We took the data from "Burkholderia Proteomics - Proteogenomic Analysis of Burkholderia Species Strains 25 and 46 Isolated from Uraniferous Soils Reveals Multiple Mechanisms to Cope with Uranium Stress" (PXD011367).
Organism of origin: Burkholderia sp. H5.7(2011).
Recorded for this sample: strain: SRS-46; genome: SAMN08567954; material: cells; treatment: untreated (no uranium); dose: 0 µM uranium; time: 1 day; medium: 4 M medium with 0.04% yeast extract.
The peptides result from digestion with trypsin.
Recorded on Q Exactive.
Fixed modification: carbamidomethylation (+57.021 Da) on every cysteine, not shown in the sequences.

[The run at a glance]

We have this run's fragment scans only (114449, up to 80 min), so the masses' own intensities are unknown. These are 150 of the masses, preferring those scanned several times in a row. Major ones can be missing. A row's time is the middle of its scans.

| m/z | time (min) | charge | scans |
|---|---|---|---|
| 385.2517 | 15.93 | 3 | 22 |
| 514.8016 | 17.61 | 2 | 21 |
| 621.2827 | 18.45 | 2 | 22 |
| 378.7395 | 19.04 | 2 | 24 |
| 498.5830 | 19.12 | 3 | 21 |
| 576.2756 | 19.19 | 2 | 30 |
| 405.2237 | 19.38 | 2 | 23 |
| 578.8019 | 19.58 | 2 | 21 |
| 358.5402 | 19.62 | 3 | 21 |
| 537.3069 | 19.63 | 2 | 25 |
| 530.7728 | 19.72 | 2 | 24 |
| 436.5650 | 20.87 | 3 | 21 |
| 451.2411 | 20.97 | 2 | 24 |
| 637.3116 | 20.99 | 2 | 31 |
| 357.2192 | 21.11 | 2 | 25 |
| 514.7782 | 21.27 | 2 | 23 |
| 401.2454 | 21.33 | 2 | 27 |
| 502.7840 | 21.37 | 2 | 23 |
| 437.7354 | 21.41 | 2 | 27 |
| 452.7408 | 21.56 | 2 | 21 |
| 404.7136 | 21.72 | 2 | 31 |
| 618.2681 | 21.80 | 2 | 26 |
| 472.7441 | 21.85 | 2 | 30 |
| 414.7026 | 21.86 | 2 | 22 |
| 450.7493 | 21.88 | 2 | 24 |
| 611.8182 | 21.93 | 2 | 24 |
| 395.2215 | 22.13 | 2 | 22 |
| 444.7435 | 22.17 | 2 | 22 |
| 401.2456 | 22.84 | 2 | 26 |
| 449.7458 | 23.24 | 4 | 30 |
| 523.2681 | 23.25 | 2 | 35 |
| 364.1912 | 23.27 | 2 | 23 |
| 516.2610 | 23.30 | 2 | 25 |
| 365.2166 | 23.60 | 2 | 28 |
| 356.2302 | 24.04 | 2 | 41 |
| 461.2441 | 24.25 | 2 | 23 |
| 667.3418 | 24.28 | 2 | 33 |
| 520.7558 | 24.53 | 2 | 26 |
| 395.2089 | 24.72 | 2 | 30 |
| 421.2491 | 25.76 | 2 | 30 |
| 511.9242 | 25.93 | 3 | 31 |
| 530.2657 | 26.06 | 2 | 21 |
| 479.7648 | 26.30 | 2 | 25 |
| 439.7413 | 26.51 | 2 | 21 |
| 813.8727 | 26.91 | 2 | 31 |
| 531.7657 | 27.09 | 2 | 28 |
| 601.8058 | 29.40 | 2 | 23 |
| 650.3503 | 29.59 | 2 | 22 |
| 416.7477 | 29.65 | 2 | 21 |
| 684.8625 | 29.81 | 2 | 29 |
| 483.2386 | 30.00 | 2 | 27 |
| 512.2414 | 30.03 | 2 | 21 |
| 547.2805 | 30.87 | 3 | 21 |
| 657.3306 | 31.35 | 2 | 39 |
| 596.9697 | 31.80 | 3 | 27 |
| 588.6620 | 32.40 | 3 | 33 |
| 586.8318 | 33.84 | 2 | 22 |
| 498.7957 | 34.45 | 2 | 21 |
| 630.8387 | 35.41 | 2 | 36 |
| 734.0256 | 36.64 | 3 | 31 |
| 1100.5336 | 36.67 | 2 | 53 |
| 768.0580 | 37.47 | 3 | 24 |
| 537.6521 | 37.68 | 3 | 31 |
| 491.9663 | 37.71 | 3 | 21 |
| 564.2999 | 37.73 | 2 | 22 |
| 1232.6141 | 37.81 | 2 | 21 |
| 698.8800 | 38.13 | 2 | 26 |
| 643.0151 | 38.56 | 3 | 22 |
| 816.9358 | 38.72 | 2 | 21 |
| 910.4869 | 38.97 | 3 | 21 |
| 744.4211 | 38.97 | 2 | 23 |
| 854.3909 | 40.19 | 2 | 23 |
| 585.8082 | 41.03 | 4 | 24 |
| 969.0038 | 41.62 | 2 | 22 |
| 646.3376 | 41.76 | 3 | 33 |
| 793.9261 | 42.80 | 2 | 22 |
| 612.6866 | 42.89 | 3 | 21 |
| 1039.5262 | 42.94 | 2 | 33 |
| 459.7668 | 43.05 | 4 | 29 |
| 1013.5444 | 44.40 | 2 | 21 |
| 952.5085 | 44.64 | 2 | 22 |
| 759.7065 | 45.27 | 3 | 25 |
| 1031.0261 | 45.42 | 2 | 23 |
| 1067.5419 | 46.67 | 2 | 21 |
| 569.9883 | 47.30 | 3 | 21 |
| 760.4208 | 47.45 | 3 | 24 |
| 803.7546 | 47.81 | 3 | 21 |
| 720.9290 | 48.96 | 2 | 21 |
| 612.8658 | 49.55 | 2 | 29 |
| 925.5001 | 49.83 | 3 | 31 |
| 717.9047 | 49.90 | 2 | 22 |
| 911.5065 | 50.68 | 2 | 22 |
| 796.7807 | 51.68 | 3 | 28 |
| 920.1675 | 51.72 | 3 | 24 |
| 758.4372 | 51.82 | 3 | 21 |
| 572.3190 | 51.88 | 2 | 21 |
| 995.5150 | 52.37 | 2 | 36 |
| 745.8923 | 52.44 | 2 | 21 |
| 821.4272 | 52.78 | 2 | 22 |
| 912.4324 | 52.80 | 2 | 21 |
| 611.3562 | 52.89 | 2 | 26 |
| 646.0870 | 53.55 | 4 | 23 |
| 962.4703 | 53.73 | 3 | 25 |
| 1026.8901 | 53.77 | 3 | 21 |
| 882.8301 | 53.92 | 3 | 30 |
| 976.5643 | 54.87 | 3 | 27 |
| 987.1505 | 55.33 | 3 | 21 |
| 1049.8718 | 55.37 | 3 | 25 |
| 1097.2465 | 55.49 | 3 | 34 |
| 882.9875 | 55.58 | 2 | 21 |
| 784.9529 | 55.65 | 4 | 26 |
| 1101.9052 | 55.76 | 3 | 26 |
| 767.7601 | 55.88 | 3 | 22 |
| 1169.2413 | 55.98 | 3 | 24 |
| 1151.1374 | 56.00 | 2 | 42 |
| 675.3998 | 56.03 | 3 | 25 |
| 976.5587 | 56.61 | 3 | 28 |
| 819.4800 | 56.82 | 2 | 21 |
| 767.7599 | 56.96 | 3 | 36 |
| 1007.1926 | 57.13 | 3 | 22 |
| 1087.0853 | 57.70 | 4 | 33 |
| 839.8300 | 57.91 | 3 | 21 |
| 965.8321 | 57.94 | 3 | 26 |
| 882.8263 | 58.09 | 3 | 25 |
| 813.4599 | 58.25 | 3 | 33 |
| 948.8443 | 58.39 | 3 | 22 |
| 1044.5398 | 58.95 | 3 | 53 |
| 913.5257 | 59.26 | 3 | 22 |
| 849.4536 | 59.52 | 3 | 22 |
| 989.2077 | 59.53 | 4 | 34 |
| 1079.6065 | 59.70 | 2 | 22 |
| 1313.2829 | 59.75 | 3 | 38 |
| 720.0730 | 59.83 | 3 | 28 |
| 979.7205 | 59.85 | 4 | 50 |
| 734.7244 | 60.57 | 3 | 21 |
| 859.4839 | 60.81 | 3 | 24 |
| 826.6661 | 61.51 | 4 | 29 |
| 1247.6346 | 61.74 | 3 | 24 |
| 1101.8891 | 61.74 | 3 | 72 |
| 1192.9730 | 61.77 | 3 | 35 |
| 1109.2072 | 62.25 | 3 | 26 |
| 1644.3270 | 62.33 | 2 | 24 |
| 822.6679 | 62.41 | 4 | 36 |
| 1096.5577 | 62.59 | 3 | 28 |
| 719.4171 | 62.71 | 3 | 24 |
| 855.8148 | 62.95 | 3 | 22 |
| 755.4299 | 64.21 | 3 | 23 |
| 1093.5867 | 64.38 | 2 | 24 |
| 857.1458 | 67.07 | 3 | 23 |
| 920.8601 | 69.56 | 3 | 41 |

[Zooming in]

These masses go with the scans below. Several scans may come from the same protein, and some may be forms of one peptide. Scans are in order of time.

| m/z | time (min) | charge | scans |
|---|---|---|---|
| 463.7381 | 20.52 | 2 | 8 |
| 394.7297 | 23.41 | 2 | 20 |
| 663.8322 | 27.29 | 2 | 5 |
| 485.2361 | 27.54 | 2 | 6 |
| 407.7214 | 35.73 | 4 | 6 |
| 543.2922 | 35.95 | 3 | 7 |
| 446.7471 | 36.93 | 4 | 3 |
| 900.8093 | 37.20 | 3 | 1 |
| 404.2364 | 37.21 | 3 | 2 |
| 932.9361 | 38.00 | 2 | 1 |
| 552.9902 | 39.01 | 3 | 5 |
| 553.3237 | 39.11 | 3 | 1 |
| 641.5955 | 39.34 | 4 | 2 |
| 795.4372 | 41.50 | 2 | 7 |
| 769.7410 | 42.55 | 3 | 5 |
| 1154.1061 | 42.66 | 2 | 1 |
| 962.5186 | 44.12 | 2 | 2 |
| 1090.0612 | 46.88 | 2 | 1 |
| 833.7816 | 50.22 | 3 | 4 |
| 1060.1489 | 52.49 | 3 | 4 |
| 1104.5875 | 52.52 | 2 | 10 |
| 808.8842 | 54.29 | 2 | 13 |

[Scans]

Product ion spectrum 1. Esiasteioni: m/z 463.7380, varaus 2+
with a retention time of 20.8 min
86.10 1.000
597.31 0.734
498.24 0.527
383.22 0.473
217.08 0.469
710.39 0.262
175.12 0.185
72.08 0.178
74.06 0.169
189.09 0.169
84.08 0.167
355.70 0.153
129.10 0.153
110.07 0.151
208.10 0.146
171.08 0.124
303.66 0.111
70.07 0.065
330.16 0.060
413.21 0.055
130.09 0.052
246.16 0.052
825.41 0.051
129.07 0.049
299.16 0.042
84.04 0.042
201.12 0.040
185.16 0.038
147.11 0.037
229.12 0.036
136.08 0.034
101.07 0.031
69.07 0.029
Fragment ions: 72.08: imm. V, 74.06: a1, 86.10: imm. L/I, 110.07: imm. H, 175.12: y1, 189.09: a2, 201.12: int. DI-CO, 217.08: b2, 229.12: int. DI, 246.16: y2, 299.16: y5^2+, 330.16: b3, 355.70: y6^2+, 383.22: y3, 413.21: y7^2+, 498.24: y4, 597.31: y5, 710.39: y6, 825.41: y7
Call: TDIVDHAR
Conf.: near certain

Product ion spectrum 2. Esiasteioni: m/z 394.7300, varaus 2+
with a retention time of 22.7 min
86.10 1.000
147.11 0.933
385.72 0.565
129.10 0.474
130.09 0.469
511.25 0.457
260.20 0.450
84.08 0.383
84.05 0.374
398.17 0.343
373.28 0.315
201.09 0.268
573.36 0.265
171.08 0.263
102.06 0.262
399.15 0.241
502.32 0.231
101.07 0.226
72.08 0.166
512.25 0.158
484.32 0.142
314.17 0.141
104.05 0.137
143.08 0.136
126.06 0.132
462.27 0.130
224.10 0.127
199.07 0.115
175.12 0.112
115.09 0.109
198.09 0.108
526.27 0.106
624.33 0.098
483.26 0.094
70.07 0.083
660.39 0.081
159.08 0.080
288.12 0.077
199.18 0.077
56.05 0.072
Fragment ions: 84.05: imm. E-H2O, 84.08: imm. K-NH3, 86.10: imm. L/I, 101.07: a1, 102.06: imm. E, 129.10: y1-H2O, 130.09: y1-NH3, 147.11: y1, 159.08: int. SA, 198.09: b2-H2O, 199.07: b2-NH3, 201.09: int. AE, 260.20: y2, 288.12: int. SAE, 314.17: int. AEL, 373.28: y3, 385.72: precursor-H2O^2+, 398.17: b4-H2O, 399.15: b4-NH3, 484.32: y4-H2O, 502.32: y4, 511.25: b5-H2O, 573.36: y5, 624.33: b6-H2O, 660.39: y6
Call: QSAELLK
Conf.: near certain

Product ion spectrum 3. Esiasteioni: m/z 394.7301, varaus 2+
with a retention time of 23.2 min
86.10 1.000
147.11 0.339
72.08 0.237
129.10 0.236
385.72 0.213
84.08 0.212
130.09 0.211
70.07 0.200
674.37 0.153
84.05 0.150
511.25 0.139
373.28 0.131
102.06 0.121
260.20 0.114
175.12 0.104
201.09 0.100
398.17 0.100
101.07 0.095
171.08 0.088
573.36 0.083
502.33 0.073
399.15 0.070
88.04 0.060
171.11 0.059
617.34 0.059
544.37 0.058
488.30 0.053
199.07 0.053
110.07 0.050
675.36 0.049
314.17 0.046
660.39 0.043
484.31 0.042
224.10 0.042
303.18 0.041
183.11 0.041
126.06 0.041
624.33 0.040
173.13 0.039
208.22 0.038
The same precursor as scan 2. Shared peaks include scan 2's y1, y2, y3, y4, y5 and y6.
Fragment ions: 84.05: imm. E-H2O, 84.08: imm. K-NH3, 86.10: imm. L/I, 101.07: a1, 102.06: imm. E, 129.10: y1-H2O, 130.09: y1-NH3, 147.11: y1, 199.07: b2-NH3, 201.09: int. AE, 260.20: y2, 314.17: int. AEL, 373.28: y3, 385.72: precursor-H2O^2+, 398.17: b4-H2O, 399.15: b4-NH3, 484.31: y4-H2O, 502.33: y4, 511.25: b5-H2O, 573.36: y5, 624.33: b6-H2O, 660.39: y6
Call: QSAELLK
Conf.: near certain

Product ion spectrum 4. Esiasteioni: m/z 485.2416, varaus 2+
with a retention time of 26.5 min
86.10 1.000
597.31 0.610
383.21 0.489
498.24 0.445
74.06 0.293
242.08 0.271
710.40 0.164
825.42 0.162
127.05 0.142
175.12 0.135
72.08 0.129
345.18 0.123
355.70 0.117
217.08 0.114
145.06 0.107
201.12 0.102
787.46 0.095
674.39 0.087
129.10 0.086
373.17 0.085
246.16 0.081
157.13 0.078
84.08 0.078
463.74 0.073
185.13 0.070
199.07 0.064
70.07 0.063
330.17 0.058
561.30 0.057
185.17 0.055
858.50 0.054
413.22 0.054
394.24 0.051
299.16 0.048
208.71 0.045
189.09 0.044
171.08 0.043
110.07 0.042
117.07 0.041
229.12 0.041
Against scan 1, the neutral mass is about 43.01 Da heavier. Shared peaks include that scan's y3, y4, y5, y5^2+, y6, y6^2+, y7 and y7^2+. Moved by the same mass: that scan's b3 to 373.17.
Fragment ions: 72.08: imm. V, 74.06: imm. T, 86.10: imm. L/I, 110.07: imm. H, 117.07: a1, 145.06: b1, 175.12: y1, 201.12: int. DI-CO, 229.12: int. DI, 242.08: b2-H2O, 246.16: y2, 299.16: y5^2+, 345.18: a3, 355.70: y6^2+, 373.17: b3, 383.21: y3, 413.22: y7^2+, 498.24: y4, 597.31: y5, 710.40: y6, 825.42: y7
Call: (+43.01)-TDIVDHAR
Conf.: very likely

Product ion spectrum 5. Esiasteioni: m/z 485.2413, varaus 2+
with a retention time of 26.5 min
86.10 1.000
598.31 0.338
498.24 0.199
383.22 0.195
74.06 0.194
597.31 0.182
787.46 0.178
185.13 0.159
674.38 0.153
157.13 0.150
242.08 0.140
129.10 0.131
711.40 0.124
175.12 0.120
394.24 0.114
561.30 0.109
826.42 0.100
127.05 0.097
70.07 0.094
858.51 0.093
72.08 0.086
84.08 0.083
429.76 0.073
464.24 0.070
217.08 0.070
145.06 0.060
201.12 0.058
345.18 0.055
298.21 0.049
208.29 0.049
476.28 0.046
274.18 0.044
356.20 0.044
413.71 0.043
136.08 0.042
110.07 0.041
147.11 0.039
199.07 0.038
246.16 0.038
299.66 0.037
Same precursor as scan 4 and at about the same time. The peaks in common include that scan's b1, y1, y2, y3, y4 and y5.
Fragment ions: 72.08: imm. V, 74.06: imm. T, 86.10: imm. L/I, 110.07: imm. H, 145.06: b1, 175.12: y1, 242.08: b2-H2O, 246.16: y2, 345.18: a3, 383.22: y3, 498.24: y4, 597.31: y5
Call: (+43.01)-TDIVDHAR
Conf.: very likely

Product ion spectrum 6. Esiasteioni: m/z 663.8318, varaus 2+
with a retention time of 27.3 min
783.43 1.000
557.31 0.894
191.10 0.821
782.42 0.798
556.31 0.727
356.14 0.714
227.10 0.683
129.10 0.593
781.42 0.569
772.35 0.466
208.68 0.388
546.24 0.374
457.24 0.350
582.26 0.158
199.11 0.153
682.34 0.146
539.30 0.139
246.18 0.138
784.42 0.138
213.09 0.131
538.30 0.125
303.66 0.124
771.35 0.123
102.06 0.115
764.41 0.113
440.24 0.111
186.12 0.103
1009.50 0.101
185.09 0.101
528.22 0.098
Fragment ions: 102.06: imm. E, 129.10: a2, 191.10: y2, 356.14: int. PEE, 457.24: b5, 528.22: y5-H2O, 538.30: b6-H2O, 546.24: y5, 556.31: b6, 771.35: y8, 781.42: b9
Call: VGDGKVPGAPEETA
Conf.: very likely

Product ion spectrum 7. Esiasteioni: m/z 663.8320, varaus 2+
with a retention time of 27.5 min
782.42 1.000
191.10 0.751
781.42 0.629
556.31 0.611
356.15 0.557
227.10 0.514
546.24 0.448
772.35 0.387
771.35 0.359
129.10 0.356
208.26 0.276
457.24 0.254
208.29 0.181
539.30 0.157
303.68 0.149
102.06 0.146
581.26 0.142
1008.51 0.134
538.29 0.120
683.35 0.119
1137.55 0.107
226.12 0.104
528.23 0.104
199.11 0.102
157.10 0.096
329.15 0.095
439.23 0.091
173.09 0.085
The same precursor as scan 6 and at about the same time. The peaks in common include scan 6's b5, b6, b9, y2, y5 and y8.
Fragment ions: 102.06: imm. E, 129.10: a2, 157.10: b2, 173.09: y2-H2O, 191.10: y2, 199.11: int. PE-CO, 226.12: int. PGA, 227.10: int. PE, 329.15: b4, 356.15: int. PEE, 439.23: b5-H2O, 457.24: b5, 528.23: y5-H2O, 538.29: b6-H2O, 546.24: y5, 556.31: b6, 581.26: int. PGAPEE, 771.35: y8, 781.42: b9
Call: VGDGKVPGAPEETA
Conf.: very likely

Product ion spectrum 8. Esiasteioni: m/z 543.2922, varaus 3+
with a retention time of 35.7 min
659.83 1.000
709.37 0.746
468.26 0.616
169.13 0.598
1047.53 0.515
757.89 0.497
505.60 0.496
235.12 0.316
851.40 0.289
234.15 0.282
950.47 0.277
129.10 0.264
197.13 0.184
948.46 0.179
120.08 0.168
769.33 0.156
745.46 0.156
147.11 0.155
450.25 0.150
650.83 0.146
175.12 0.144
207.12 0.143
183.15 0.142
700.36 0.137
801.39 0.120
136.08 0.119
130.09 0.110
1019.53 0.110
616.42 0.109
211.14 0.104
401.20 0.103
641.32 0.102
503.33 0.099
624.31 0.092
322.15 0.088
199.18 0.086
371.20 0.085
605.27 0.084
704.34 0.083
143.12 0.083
Fragment ions: 120.08: imm. F, 129.10: y1-H2O, 130.09: y1-NH3, 147.11: y1, 169.13: int. PV-CO, 183.15: a2, 197.13: int. PV, 207.12: int. PH-CO, 211.14: b2, 234.15: y2, 235.12: int. PH, 322.15: int. PHS, 371.20: y3, 450.25: y4-H2O, 468.26: y4, 505.60: y13^3+, 624.31: y10^2+, 650.83: y11-H2O^2+, 659.83: y11^2+, 700.36: y12-H2O^2+, 709.37: y12^2+, 757.89: y13^2+
Call: IPVAFRDDFVPHSK
Conf.: near certain

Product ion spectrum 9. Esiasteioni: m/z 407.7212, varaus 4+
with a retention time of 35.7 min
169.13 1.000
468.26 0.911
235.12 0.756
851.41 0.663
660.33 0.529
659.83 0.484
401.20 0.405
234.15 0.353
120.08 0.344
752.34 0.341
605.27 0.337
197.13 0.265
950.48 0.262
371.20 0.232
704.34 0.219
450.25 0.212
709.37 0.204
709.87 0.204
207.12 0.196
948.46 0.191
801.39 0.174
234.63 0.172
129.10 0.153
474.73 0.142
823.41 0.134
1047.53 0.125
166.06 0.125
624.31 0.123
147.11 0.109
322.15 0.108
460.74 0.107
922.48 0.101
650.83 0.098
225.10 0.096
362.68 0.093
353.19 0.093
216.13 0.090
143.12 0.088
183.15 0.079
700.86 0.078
Same neutral mass as scan 8, in a different charge state and at about the same time. Shared peaks include scan 8's y1, y2, y3, y4, y10^2+, y11^2+ and y12^2+.
Fragment ions: 120.08: imm. F, 129.10: y1-H2O, 147.11: y1, 183.15: a2, 216.13: y2-H2O, 234.15: y2, 234.63: y4^2+, 322.15: int. PHS, 353.19: y3-H2O, 371.20: y3, 450.25: y4-H2O, 468.26: y4, 624.31: y10^2+, 650.83: y11-H2O^2+, 659.83: y11^2+, 660.33: y11^2+ isotope, 709.37: y12^2+, 709.87: y12^2+ isotope
Call: IPVAFRDDFVPHSK
Conf.: very likely

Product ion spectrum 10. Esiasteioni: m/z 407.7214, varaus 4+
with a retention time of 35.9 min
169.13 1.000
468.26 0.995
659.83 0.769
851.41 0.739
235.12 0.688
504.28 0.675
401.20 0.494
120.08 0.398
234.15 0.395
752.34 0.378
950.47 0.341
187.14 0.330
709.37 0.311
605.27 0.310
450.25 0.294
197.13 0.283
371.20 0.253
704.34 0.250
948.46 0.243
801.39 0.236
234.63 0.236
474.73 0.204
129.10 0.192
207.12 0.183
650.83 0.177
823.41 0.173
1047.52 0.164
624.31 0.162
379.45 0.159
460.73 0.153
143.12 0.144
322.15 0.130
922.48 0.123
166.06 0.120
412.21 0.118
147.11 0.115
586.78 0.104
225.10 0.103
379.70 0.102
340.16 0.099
The same precursor as scan 9 and at about the same time. Recurring here: that scan's y1, y2, y3, y4, y4^2+, y10^2+, y11^2+ and y12^2+.
Fragment ions: 120.08: imm. F, 129.10: y1-H2O, 147.11: y1, 234.15: y2, 234.63: y4^2+, 322.15: int. PHS, 371.20: y3, 379.45: y13^4+, 379.70: y13^4+ isotope, 450.25: y4-H2O, 468.26: y4, 624.31: y10^2+, 650.83: y11-H2O^2+, 659.83: y11^2+, 709.37: y12^2+
Call: IPVAFRDDFVPHSK
Conf.: very likely

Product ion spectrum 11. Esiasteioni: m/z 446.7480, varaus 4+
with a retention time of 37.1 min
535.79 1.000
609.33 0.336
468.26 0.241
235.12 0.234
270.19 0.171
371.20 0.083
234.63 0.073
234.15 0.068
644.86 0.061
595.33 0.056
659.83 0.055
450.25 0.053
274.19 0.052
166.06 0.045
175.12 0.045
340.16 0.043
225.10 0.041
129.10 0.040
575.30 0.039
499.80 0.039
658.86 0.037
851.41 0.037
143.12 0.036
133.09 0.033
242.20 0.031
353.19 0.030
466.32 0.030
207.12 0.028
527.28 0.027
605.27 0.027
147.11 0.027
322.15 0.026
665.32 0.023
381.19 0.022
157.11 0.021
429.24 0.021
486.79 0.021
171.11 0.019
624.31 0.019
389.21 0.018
Against scan 10, the neutral mass is about 156.11 Da heavier. Shared peaks include that scan's y1, y2, y3, y4, y4^2+, y10^2+ and y11^2+.
Fragment ions: 129.10: y1-H2O, 143.12: int. VA-CO, 147.11: y1, 171.11: int. VA, 175.12: b3-H2O^2+, 207.12: int. PH-CO, 225.10: int. HS, 234.15: y2, 234.63: y4^2+, 235.12: int. PH, 242.20: a2, 270.19: b2, 322.15: int. PHS, 353.19: y3-H2O, 371.20: y3, 450.25: y4-H2O, 466.32: b4, 468.26: y4, 527.28: b9-NH3^2+, 535.79: b9^2+, 609.33: b10^2+, 624.31: y10^2+, 658.86: b11^2+, 659.83: y11^2+
Call: RIPVAFRDDFVPHSK
Conf.: near certain

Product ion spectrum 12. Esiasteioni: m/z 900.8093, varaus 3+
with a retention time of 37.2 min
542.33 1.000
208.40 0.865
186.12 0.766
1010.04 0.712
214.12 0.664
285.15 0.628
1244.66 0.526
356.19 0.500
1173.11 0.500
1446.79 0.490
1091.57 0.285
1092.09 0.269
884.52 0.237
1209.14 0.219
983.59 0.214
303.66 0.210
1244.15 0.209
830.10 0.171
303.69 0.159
Fragment ions: no assignments
Call: no peptide assigned

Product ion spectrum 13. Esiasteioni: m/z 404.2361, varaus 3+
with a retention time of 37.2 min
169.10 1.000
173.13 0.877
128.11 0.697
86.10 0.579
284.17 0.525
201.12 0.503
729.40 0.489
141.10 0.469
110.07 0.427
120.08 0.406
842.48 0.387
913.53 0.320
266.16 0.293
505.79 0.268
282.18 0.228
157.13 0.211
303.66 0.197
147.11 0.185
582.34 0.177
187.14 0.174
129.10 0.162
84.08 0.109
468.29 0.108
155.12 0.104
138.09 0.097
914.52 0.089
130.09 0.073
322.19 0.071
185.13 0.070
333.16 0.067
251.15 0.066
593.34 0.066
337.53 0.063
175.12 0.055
Fragment ions: 84.08: imm. K-NH3, 86.10: imm. L/I, 110.07: imm. H, 120.08: imm. F, 129.10: y1-H2O, 130.09: y1-NH3, 141.10: int. PA-CO, 147.11: y1, 157.13: int. AI-CO, 169.10: int. PA, 173.13: a2, 185.13: int. AI, 201.12: b2, 251.15: int. IH, 266.16: y2-H2O, 282.18: int. PAI, 284.17: y2, 322.19: int. AIH, 333.16: int. FNA, 337.53: y9^3+, 468.29: y4, 505.79: y9^2+, 582.34: y5, 729.40: y6, 842.48: y7, 913.53: y8
Call: VTPAIFNAIHK
Conf.: near certain

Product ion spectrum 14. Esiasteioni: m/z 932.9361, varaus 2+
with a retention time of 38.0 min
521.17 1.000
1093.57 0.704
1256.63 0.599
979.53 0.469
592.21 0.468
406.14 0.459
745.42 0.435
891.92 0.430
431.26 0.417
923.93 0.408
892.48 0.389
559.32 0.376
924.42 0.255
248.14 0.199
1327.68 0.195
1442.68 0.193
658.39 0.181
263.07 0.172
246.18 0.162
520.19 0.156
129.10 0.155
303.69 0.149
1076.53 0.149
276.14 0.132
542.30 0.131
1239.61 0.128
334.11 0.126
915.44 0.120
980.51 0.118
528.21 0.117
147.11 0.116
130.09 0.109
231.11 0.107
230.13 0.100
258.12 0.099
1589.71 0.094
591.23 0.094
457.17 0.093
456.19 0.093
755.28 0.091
Fragment ions: 129.10: y1-H2O, 130.09: y1-NH3, 147.11: y1, 246.18: y2, 248.14: a2, 258.12: b2-H2O, 263.07: int. M(+15.99)D, 276.14: b2, 334.11: int. M(+15.99)DA, 406.14: b3-NH3, 431.26: y4, 520.19: b4-H2O, 521.17: b4-NH3, 542.30: y5-NH3, 559.32: y5, 591.23: b5-H2O, 592.21: b5-NH3, 658.39: y6, 745.42: y7, 755.28: b6-NH3, 892.48: y8, 923.93: precursor-H2O^2+, 924.42: precursor-NH3^2+, 979.53: y9, 1076.53: y10-NH3, 1093.57: y10, 1239.61: y11-NH3, 1256.63: y11, 1327.68: y12, 1442.68: y13, 1589.71: y14
Call: QFM(+15.99)DAYNSFSVQGQVK
Conf.: near certain

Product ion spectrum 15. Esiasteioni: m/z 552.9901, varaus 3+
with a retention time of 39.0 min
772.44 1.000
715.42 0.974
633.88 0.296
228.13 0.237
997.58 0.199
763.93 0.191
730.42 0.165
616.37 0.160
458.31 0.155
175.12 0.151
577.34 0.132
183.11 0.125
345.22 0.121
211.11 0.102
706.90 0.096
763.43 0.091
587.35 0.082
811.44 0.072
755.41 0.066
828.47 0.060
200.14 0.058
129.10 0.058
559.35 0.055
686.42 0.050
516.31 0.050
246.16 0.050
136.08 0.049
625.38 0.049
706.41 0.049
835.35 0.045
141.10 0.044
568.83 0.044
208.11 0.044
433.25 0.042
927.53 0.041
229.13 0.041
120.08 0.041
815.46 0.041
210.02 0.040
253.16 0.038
Fragment ions: 136.08: imm. Y, 175.12: y1, 200.14: a2, 211.11: b2-NH3, 228.13: b2, 229.13: y2-NH3, 246.16: y2, 345.22: y3, 433.25: int. YLR, 458.31: y4, 559.35: y5, 568.83: y11-NH3^2+, 577.34: y11^2+, 616.37: y6, 625.38: y12-NH3^2+, 633.88: y12^2+, 706.41: b13^2+, 706.90: y13-NH3^2+, 715.42: y13^2+, 730.42: y7, 763.43: y14-H2O^2+, 763.93: y14-NH3^2+, 772.44: y14^2+, 811.44: b7-NH3, 828.47: b7, 997.58: y10
Call: INYLRPAVNGTLVAR
Conf.: near certain
Looks chimeric with: EDKQAVVAEVAAQVAK, charge 3, m/z 552.64; its peaks: 516.31: y5, 587.35: y6, 686.42: y7, 815.46: y8

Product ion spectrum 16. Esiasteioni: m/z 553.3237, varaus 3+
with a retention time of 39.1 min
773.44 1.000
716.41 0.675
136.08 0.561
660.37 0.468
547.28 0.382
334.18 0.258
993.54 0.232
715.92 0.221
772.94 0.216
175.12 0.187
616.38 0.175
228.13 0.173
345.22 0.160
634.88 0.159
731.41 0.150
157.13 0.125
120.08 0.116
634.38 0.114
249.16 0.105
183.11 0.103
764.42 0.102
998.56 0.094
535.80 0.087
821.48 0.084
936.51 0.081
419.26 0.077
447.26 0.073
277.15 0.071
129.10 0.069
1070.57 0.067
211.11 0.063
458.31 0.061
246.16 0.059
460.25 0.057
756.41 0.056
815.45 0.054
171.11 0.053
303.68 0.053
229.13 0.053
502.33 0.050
Against scan 15, the neutral mass is about 1.00 Da heavier. The peaks in common include scan 15's b2, y1, y2, y3, y4 and y6. Moved by the same mass, divided by the ion's charge: that scan's y7 to 731.41, y10 to 998.56, y12^2+ to 634.38, y13^2+ to 715.92, y14^2+ to 772.94.
Fragment ions: 136.08: imm. Y, 175.12: y1, 211.11: b2-NH3, 228.13: b2, 229.13: y2-NH3, 246.16: y2, 345.22: y3, 458.31: y4, 616.38: y6, 634.38: y12^2+, 634.88: y12^2+ isotope, 715.92: y13^2+, 731.41: y7, 764.42: y14-NH3^2+, 772.94: y14^2+, 998.56: y10
Call: INYLRPAVN(+0.98)GTLVAR
Conf.: near certain

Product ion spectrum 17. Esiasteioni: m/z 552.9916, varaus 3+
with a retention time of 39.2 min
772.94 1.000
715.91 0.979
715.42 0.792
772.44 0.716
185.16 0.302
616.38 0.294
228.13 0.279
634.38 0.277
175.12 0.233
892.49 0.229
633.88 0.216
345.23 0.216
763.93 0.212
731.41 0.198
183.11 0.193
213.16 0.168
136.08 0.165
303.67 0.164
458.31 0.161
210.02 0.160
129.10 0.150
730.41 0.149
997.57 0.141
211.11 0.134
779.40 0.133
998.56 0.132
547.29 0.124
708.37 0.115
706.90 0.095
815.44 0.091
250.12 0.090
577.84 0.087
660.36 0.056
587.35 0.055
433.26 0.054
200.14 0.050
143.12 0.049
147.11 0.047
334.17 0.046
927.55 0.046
The same precursor as scan 15 and at about the same time. The peaks in common include that scan's y3, y4, y6, y7, y10, y12^2+, y13^2+ and y14^2+.
Fragment ions: 136.08: imm. Y, 175.12: y1, 185.16: int. LV-CO, 200.14: a2, 211.11: b2-NH3, 213.16: int. LV, 228.13: b2, 345.23: y3, 433.26: int. YLR, 458.31: y4, 616.38: y6, 633.88: y12^2+, 634.38: y12^2+ isotope, 706.90: y13-NH3^2+, 715.42: y13^2+, 715.91: y13^2+ isotope, 730.41: y7, 763.93: y14-NH3^2+, 772.44: y14^2+, 772.94: y14^2+ isotope, 927.55: b8, 997.57: y10
Call: INYLRPAVNGTLVAR
Conf.: near certain

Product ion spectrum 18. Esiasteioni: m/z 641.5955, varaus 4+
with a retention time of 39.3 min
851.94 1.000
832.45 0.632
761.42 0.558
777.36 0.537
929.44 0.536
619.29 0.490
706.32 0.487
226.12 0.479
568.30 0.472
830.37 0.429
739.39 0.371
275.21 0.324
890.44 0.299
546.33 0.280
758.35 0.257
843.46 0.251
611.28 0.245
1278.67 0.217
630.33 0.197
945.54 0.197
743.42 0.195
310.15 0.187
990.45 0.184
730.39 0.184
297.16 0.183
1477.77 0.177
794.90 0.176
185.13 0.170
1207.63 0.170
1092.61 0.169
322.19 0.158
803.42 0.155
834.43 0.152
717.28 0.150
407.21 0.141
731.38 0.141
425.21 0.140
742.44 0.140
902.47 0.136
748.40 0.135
Fragment ions: 185.13: int. LA, 226.12: int. PQ, 275.21: y2, 297.16: int. PQA, 425.21: int. PQAQ, 546.33: y5, 568.30: y16^3+, 611.28: int. PQAQAD, 630.33: b5-NH3, 730.39: y14-H2O^2+, 739.39: y14^2+, 743.42: b6-NH3, 761.42: y7, 794.90: y15-NH3^2+, 803.42: y15^2+, 832.45: y8, 851.94: y16^2+, 902.47: y17^2+, 945.54: y9, 1092.61: y10, 1207.63: y11, 1278.67: y12, 1477.77: y14
Call: QKNYLLTPQAQADFLASQGVDKK
Conf.: near certain

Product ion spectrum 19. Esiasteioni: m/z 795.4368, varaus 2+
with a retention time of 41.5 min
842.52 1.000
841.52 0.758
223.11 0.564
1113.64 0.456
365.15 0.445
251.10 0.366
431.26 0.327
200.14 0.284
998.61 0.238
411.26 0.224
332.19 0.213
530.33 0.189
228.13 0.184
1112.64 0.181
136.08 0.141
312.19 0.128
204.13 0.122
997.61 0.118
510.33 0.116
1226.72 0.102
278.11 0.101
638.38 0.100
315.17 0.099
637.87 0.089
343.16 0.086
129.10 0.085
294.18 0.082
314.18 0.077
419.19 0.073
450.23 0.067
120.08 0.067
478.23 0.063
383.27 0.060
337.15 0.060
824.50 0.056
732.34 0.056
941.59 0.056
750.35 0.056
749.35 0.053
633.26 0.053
Fragment ions: 129.10: y1-H2O, 136.08: imm. Y, 200.14: int. NI-CO, 204.13: y2, 223.11: a2, 228.13: int. NI, 251.10: b2, 278.11: int. YN, 294.18: int. PTI-H2O, 312.19: int. PTI, 314.18: y3-H2O, 315.17: y3-NH3, 332.19: y3, 337.15: a3, 343.16: int. NID, 365.15: b3, 411.26: int. VPTI, 431.26: y4, 450.23: a4, 478.23: b4, 510.33: int. PTIVV, 530.33: y5, 633.26: b6-NH3, 749.35: b7, 841.52: y8, 997.61: y10, 1112.64: y11
Call: SYNIDGVPTIVVQGK
Conf.: near certain

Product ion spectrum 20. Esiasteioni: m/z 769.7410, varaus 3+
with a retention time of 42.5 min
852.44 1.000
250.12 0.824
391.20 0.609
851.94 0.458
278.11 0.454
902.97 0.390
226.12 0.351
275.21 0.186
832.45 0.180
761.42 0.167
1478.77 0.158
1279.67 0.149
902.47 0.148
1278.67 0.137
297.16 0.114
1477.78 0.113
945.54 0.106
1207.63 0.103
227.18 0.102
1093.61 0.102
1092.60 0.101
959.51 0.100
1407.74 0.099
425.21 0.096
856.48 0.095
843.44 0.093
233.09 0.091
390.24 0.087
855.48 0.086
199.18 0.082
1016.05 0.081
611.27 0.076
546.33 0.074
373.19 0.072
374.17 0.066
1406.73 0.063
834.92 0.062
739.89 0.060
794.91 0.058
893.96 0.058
Against scan 18, the neutral mass is about 256.15 Da lighter. Shared peaks include scan 18's y8, y9, y10, y11, y12, y14, y16^2+ and y17^2+.
Fragment ions: 199.18: int. LL-CO, 226.12: int. PQ, 227.18: int. LL, 250.12: a2, 275.21: y2, 278.11: b2, 297.16: int. PQA, 373.19: b3-H2O, 374.17: b3-NH3, 390.24: y3, 391.20: b3, 425.21: int. PQAQ, 546.33: y5, 761.42: y7, 832.45: y8, 843.44: y16-NH3^2+, 851.94: y16^2+, 893.96: y17-NH3^2+, 902.47: y17^2+, 945.54: y9, 1092.60: y10, 1093.61: y10 isotope, 1207.63: y11, 1278.67: y12, 1279.67: y12 isotope, 1406.73: y13, 1407.74: y13 isotope, 1477.78: y14, 1478.77: y14 isotope
Call: NYLLTPQAQADFLASQGVDKK
Conf.: near certain

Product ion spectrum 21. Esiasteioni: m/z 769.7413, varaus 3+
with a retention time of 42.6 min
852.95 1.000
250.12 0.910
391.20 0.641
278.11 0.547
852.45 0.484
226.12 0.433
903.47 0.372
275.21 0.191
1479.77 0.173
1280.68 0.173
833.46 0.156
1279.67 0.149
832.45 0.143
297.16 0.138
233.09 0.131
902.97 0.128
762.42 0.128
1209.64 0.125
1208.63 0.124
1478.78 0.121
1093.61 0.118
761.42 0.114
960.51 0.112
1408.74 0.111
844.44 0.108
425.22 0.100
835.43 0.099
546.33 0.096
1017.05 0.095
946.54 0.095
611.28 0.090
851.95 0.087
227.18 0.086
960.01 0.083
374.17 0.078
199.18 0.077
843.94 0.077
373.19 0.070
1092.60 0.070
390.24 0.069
The same precursor as scan 20 and at about the same time. The peaks in common include that scan's b3, y2, y3, y5, y7, y8, y10 and y16^2+.
Fragment ions: 250.12: a2, 275.21: y2, 278.11: b2, 297.16: int. PQA, 373.19: b3-H2O, 374.17: b3-NH3, 390.24: y3, 391.20: b3, 425.22: int. PQAQ, 546.33: y5, 611.28: int. PQAQAD, 761.42: y7, 832.45: y8, 851.95: y16^2+, 1092.60: y10
Call: NYLLTPQAQADFLASQGVDKK
Conf.: very likely

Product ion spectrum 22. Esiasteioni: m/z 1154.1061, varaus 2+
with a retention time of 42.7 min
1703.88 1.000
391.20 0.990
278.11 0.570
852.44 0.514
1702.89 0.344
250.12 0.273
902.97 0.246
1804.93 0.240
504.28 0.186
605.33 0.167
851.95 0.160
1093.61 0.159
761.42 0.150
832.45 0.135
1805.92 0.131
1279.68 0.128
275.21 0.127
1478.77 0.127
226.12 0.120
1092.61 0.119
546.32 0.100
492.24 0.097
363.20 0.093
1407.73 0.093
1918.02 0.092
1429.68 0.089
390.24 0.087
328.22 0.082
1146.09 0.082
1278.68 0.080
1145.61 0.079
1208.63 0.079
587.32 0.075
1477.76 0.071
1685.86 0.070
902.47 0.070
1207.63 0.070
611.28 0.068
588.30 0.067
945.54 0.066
The same neutral mass as scan 20, at another charge and at about the same time. Shared peaks include that scan's y8, y9, y10, y11, y12, y14, y16^2+ and y17^2+.
Fragment ions: 226.12: int. PQ, 250.12: a2, 275.21: y2, 278.11: b2, 328.22: int. LLT, 363.20: a3, 390.24: y3, 391.20: b3, 504.28: b4, 546.32: y5, 587.32: b5-H2O, 588.30: b5-NH3, 605.33: b5, 611.28: int. PQAQAD, 761.42: y7, 832.45: y8, 851.95: y16^2+, 902.47: y17^2+, 945.54: y9, 1092.61: y10, 1093.61: y10 isotope, 1207.63: y11, 1278.68: y12, 1477.76: y14, 1478.77: y14 isotope, 1685.86: y16-NH3, 1702.89: y16
Call: NYLLTPQAQADFLASQGVDKK
Conf.: near certain

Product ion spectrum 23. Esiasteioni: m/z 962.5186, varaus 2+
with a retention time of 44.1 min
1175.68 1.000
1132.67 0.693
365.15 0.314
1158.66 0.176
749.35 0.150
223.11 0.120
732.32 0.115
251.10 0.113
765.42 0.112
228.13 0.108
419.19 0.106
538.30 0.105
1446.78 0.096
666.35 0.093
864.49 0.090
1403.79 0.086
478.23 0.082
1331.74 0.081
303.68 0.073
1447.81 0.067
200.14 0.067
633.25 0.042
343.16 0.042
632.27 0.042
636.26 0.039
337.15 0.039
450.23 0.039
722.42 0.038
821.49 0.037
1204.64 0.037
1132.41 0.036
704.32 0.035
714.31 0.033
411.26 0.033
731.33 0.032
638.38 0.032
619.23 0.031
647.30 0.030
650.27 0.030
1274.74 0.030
Compared with scan 19, this peptide measures about 334.16 Da heavier. Shared peaks include that scan's b2, b3, b4 and b7. Moved by the same mass: scan 19's y2 to 538.30 (y4 here), y3 to 666.35 (y5 here), y4 to 765.42 (y6 here), y5 to 864.49 (y7 here), y8 to 1175.68 (y10 here).
Fragment ions: 200.14: int. NI-CO, 223.11: a2, 228.13: int. NI, 251.10: b2, 337.15: a3, 343.16: int. NID, 365.15: b3, 411.26: int. VPTI, 450.23: a4, 478.23: b4, 538.30: y4, 632.27: b6-H2O, 633.25: b6-NH3, 638.38: int. PTIVVQ, 650.27: b6, 666.35: y5, 731.33: b7-H2O, 732.32: b7-NH3, 749.35: b7, 765.42: y6, 864.49: y7, 1158.66: y10-NH3, 1175.68: y10, 1274.74: y11, 1331.74: y12, 1446.78: y13
Call: SYNIDGVPTIVVQGK(+43.01)YK
Conf.: likely
Other possibilities: SYNIDGVPTIVVQGKYK(+43.01), long shot
The peaks do not settle the modification site.

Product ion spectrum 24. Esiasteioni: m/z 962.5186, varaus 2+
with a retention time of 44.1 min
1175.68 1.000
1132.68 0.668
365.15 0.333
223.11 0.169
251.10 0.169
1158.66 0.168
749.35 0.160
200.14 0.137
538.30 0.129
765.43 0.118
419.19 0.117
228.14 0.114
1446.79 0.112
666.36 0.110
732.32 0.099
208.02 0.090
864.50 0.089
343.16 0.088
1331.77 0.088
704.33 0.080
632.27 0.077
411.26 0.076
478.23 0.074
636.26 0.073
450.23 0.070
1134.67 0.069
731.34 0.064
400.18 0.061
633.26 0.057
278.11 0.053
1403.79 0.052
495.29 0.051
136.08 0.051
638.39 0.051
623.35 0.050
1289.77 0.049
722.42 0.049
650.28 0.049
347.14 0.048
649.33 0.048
Compared with scan 19, the neutral mass is about 334.16 Da heavier. The peaks in common include scan 19's b2, b3, b4 and b7. Moved by the same mass: scan 19's y2 to 538.30 (y4 here), y3 to 666.36 (y5 here), y4 to 765.43 (y6 here), y5 to 864.50 (y7 here), y8 to 1175.68 (y10 here).
Fragment ions: 136.08: imm. Y, 200.14: int. NI-CO, 223.11: a2, 228.14: int. NI, 251.10: b2, 278.11: int. YN, 343.16: int. NID, 347.14: b3-H2O, 365.15: b3, 400.18: int. NIDG, 411.26: int. VPTI, 450.23: a4, 478.23: b4, 538.30: y4, 632.27: b6-H2O, 633.26: b6-NH3, 638.39: int. PTIVVQ, 649.33: y5-NH3, 650.28: b6, 666.36: y5, 731.34: b7-H2O, 732.32: b7-NH3, 749.35: b7, 765.43: y6, 864.50: y7, 1158.66: y10-NH3, 1175.68: y10, 1331.77: y12, 1446.79: y13
Call: SYNIDGVPTIVVQGK(+43.01)YK
Conf.: very likely

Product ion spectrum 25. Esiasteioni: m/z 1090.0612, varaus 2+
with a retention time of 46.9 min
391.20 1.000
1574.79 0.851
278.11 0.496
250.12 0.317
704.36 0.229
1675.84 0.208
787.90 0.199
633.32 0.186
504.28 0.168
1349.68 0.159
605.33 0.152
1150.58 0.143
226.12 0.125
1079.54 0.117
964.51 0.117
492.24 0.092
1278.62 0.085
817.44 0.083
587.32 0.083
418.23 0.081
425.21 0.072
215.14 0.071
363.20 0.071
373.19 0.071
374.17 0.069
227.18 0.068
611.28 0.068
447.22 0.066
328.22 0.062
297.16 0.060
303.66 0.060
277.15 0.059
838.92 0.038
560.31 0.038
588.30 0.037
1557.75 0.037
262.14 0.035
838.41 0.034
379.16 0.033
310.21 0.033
Compared with scan 22, this peptide measures about 128.09 Da lighter. Recurring here: scan 22's b2, b3, b4 and b5. Moved by the same mass: scan 22's y3 to 262.14 (y2 here), y5 to 418.23 (y4 here), y7 to 633.32 (y6 here), y8 to 704.36 (y7 here), y9 to 817.44 (y8 here).
Fragment ions: 215.14: int. LT, 226.12: int. PQ, 227.18: int. LL, 250.12: a2, 262.14: y2, 277.15: int. YL, 278.11: b2, 297.16: int. PQA, 310.21: int. LLT-H2O, 328.22: int. LLT, 363.20: a3, 373.19: b3-H2O, 374.17: b3-NH3, 391.20: b3, 418.23: y4, 425.21: int. PQAQ, 447.22: int. ADFL, 504.28: b4, 587.32: b5-H2O, 588.30: b5-NH3, 605.33: b5, 611.28: int. PQAQAD, 633.32: y6, 704.36: y7, 787.90: y15^2+, 817.44: y8, 838.41: y16^2+, 838.92: y16^2+ isotope, 964.51: y9, 1079.54: y10, 1150.58: y11, 1349.68: y13, 1557.75: y15-NH3, 1574.79: y15, 1675.84: y16
Call: NYLLTPQAQADFLASQGVDK
Conf.: near certain

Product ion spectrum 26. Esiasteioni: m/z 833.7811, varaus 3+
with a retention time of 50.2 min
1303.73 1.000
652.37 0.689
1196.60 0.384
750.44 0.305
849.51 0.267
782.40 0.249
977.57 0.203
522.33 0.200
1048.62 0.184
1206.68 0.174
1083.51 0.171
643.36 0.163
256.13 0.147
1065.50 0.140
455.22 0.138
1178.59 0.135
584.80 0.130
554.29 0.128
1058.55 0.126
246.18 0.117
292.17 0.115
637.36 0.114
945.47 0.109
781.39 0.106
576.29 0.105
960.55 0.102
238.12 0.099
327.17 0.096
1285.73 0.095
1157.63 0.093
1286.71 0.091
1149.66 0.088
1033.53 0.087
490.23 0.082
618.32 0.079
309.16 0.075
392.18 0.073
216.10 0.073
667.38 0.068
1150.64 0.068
Fragment ions: no assignments
Call: no peptide assigned

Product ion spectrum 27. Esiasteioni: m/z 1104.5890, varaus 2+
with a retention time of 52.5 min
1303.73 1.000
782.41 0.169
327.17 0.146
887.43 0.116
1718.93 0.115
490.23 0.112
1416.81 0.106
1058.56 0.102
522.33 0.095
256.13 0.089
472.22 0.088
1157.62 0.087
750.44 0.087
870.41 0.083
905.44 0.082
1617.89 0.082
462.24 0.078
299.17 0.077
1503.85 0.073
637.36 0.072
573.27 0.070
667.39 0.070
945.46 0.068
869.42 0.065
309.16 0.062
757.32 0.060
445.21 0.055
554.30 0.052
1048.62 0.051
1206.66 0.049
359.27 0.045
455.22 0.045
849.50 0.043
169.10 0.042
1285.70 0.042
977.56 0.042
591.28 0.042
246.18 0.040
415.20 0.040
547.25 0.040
Fragment ions: no assignments
Call: no confident match

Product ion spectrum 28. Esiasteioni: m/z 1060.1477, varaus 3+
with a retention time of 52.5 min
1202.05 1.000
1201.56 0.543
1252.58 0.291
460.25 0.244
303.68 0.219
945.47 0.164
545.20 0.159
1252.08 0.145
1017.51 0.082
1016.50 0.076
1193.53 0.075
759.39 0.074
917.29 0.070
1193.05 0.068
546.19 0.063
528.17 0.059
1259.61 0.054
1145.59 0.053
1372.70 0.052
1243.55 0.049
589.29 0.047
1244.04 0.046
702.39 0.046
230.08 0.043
Fragment ions: 230.08: int. ND, 460.25: y4, 545.20: b5-H2O, 546.19: b5-NH3, 589.29: y5, 702.39: y6, 759.39: y7, 945.47: y8, 1016.50: y9, 1017.51: y9 isotope, 1193.05: y21-NH3^2+, 1201.56: y21^2+, 1243.55: y22-NH3^2+, 1252.08: y22^2+, 1252.58: y22^2+ isotope, 1259.61: y11, 1372.70: y12
Call: EGFNDLTPSEEDEDDLLDKAWGLEPTSR
Conf.: very likely

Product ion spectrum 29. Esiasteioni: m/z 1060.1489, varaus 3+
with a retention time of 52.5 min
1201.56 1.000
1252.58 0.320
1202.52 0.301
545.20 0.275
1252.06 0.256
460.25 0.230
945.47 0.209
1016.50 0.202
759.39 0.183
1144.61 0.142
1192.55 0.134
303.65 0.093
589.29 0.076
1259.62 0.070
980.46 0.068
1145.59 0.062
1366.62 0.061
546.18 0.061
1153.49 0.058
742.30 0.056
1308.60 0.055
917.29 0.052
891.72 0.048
The same precursor as scan 28 and at about the same time. The peaks in common include that scan's y4, y5, y7, y8, y9, y11, y21^2+ and y22^2+.
Fragment ions: 460.25: y4, 545.20: b5-H2O, 546.18: b5-NH3, 589.29: y5, 759.39: y7, 945.47: y8, 980.46: y17^2+, 1016.50: y9, 1144.61: y10, 1192.55: y21-H2O^2+, 1201.56: y21^2+, 1252.06: y22^2+, 1259.62: y11, 1308.60: y23^2+
Call: EGFNDLTPSEEDEDDLLDKAWGLEPTSR
Conf.: very likely

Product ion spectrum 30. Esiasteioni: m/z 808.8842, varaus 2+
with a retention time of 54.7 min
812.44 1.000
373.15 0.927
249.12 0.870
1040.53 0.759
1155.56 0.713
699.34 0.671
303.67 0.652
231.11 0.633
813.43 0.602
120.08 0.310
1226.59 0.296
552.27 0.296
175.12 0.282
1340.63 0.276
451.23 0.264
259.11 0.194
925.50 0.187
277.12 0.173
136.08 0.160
Fragment ions: no assignments
Call: none found

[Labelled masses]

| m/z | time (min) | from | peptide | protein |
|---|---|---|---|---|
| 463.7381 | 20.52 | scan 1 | TDIVDHAR | Medium/long-chain acyl-CoA thioesterase YigI (A0A1R1JHA3) |
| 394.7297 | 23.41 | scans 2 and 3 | QSAELLK | Thiol:disulfide interchange protein (A0A104VG65) |
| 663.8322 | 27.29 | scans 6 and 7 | VGDGKVPGAPEETA | Medium/long-chain acyl-CoA thioesterase YigI (A0A1R1JHA3) |
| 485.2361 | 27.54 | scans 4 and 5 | (+43.01)-TDIVDHAR | Medium/long-chain acyl-CoA thioesterase YigI (A0A1R1JHA3) |
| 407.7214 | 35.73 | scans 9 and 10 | IPVAFRDDFVPHSK | Thiol:disulfide interchange protein (A0A104VG65) |
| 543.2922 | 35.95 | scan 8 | IPVAFRDDFVPHSK | Thiol:disulfide interchange protein (A0A104VG65) |
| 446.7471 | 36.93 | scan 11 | RIPVAFRDDFVPHSK | Thiol:disulfide interchange protein (A0A104VG65) |
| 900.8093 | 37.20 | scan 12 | unassigned | - |
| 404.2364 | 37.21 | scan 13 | VTPAIFNAIHK | Thiol:disulfide interchange protein (A0A104VG65) |
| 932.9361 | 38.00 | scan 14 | QFM(+15.99)DAYNSFSVQGQVK | a variant or close relative of Thiol:disulfide interchange protein (A0A104VG65) |
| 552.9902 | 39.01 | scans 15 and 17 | INYLRPAVNGTLVAR | Medium/long-chain acyl-CoA thioesterase YigI (A0A1R1JHA3) |
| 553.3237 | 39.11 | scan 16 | INYLRPAVN(+0.98)GTLVAR | Medium/long-chain acyl-CoA thioesterase YigI (A0A1R1JHA3) |
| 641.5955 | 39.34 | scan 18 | QKNYLLTPQAQADFLASQGVDKK | Thiol:disulfide interchange protein (A0A104VG65) |
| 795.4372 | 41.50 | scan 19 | SYNIDGVPTIVVQGK | Thiol:disulfide interchange protein (A0A104VG65) |
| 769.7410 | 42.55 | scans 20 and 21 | NYLLTPQAQADFLASQGVDKK | Thiol:disulfide interchange protein (A0A104VG65) |
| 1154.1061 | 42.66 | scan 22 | NYLLTPQAQADFLASQGVDKK | Thiol:disulfide interchange protein (A0A104VG65) |
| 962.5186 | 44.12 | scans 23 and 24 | SYNIDGVPTIVVQGK(+43.01)YK | Thiol:disulfide interchange protein (A0A104VG65) |
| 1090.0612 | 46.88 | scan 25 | NYLLTPQAQADFLASQGVDK | Thiol:disulfide interchange protein (A0A104VG65) |
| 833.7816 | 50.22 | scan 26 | unassigned | - |
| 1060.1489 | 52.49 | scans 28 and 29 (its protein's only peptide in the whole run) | EGFNDLTPSEEDEDDLLDKAWGLEPTSR | 2Fe-2S ferredoxin (A0A095G338) (rests on one peptide) |
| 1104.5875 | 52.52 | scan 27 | unassigned | - |
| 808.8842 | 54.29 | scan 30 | unassigned | - |

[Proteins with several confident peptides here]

- Scans 1, 4, 5, 6, 7, 15, 16 and 17: 3 peptides of Medium/long-chain acyl-CoA thioesterase YigI (BW685_06155, A0A1R1JHA3, Burkholderia ubonensis). These scans cover residues 2-9, 82-96 and 134-147 of its 147 residues.
- Scans 2, 3, 8, 9, 10, 11, 13, 14, 18, 19, 20, 21, 22, 23, 24 and 25: 10 peptides of Thiol:disulfide interchange protein (BGV66_07860, A0A104VG65, Burkholderia ubonensis) or of its close relatives.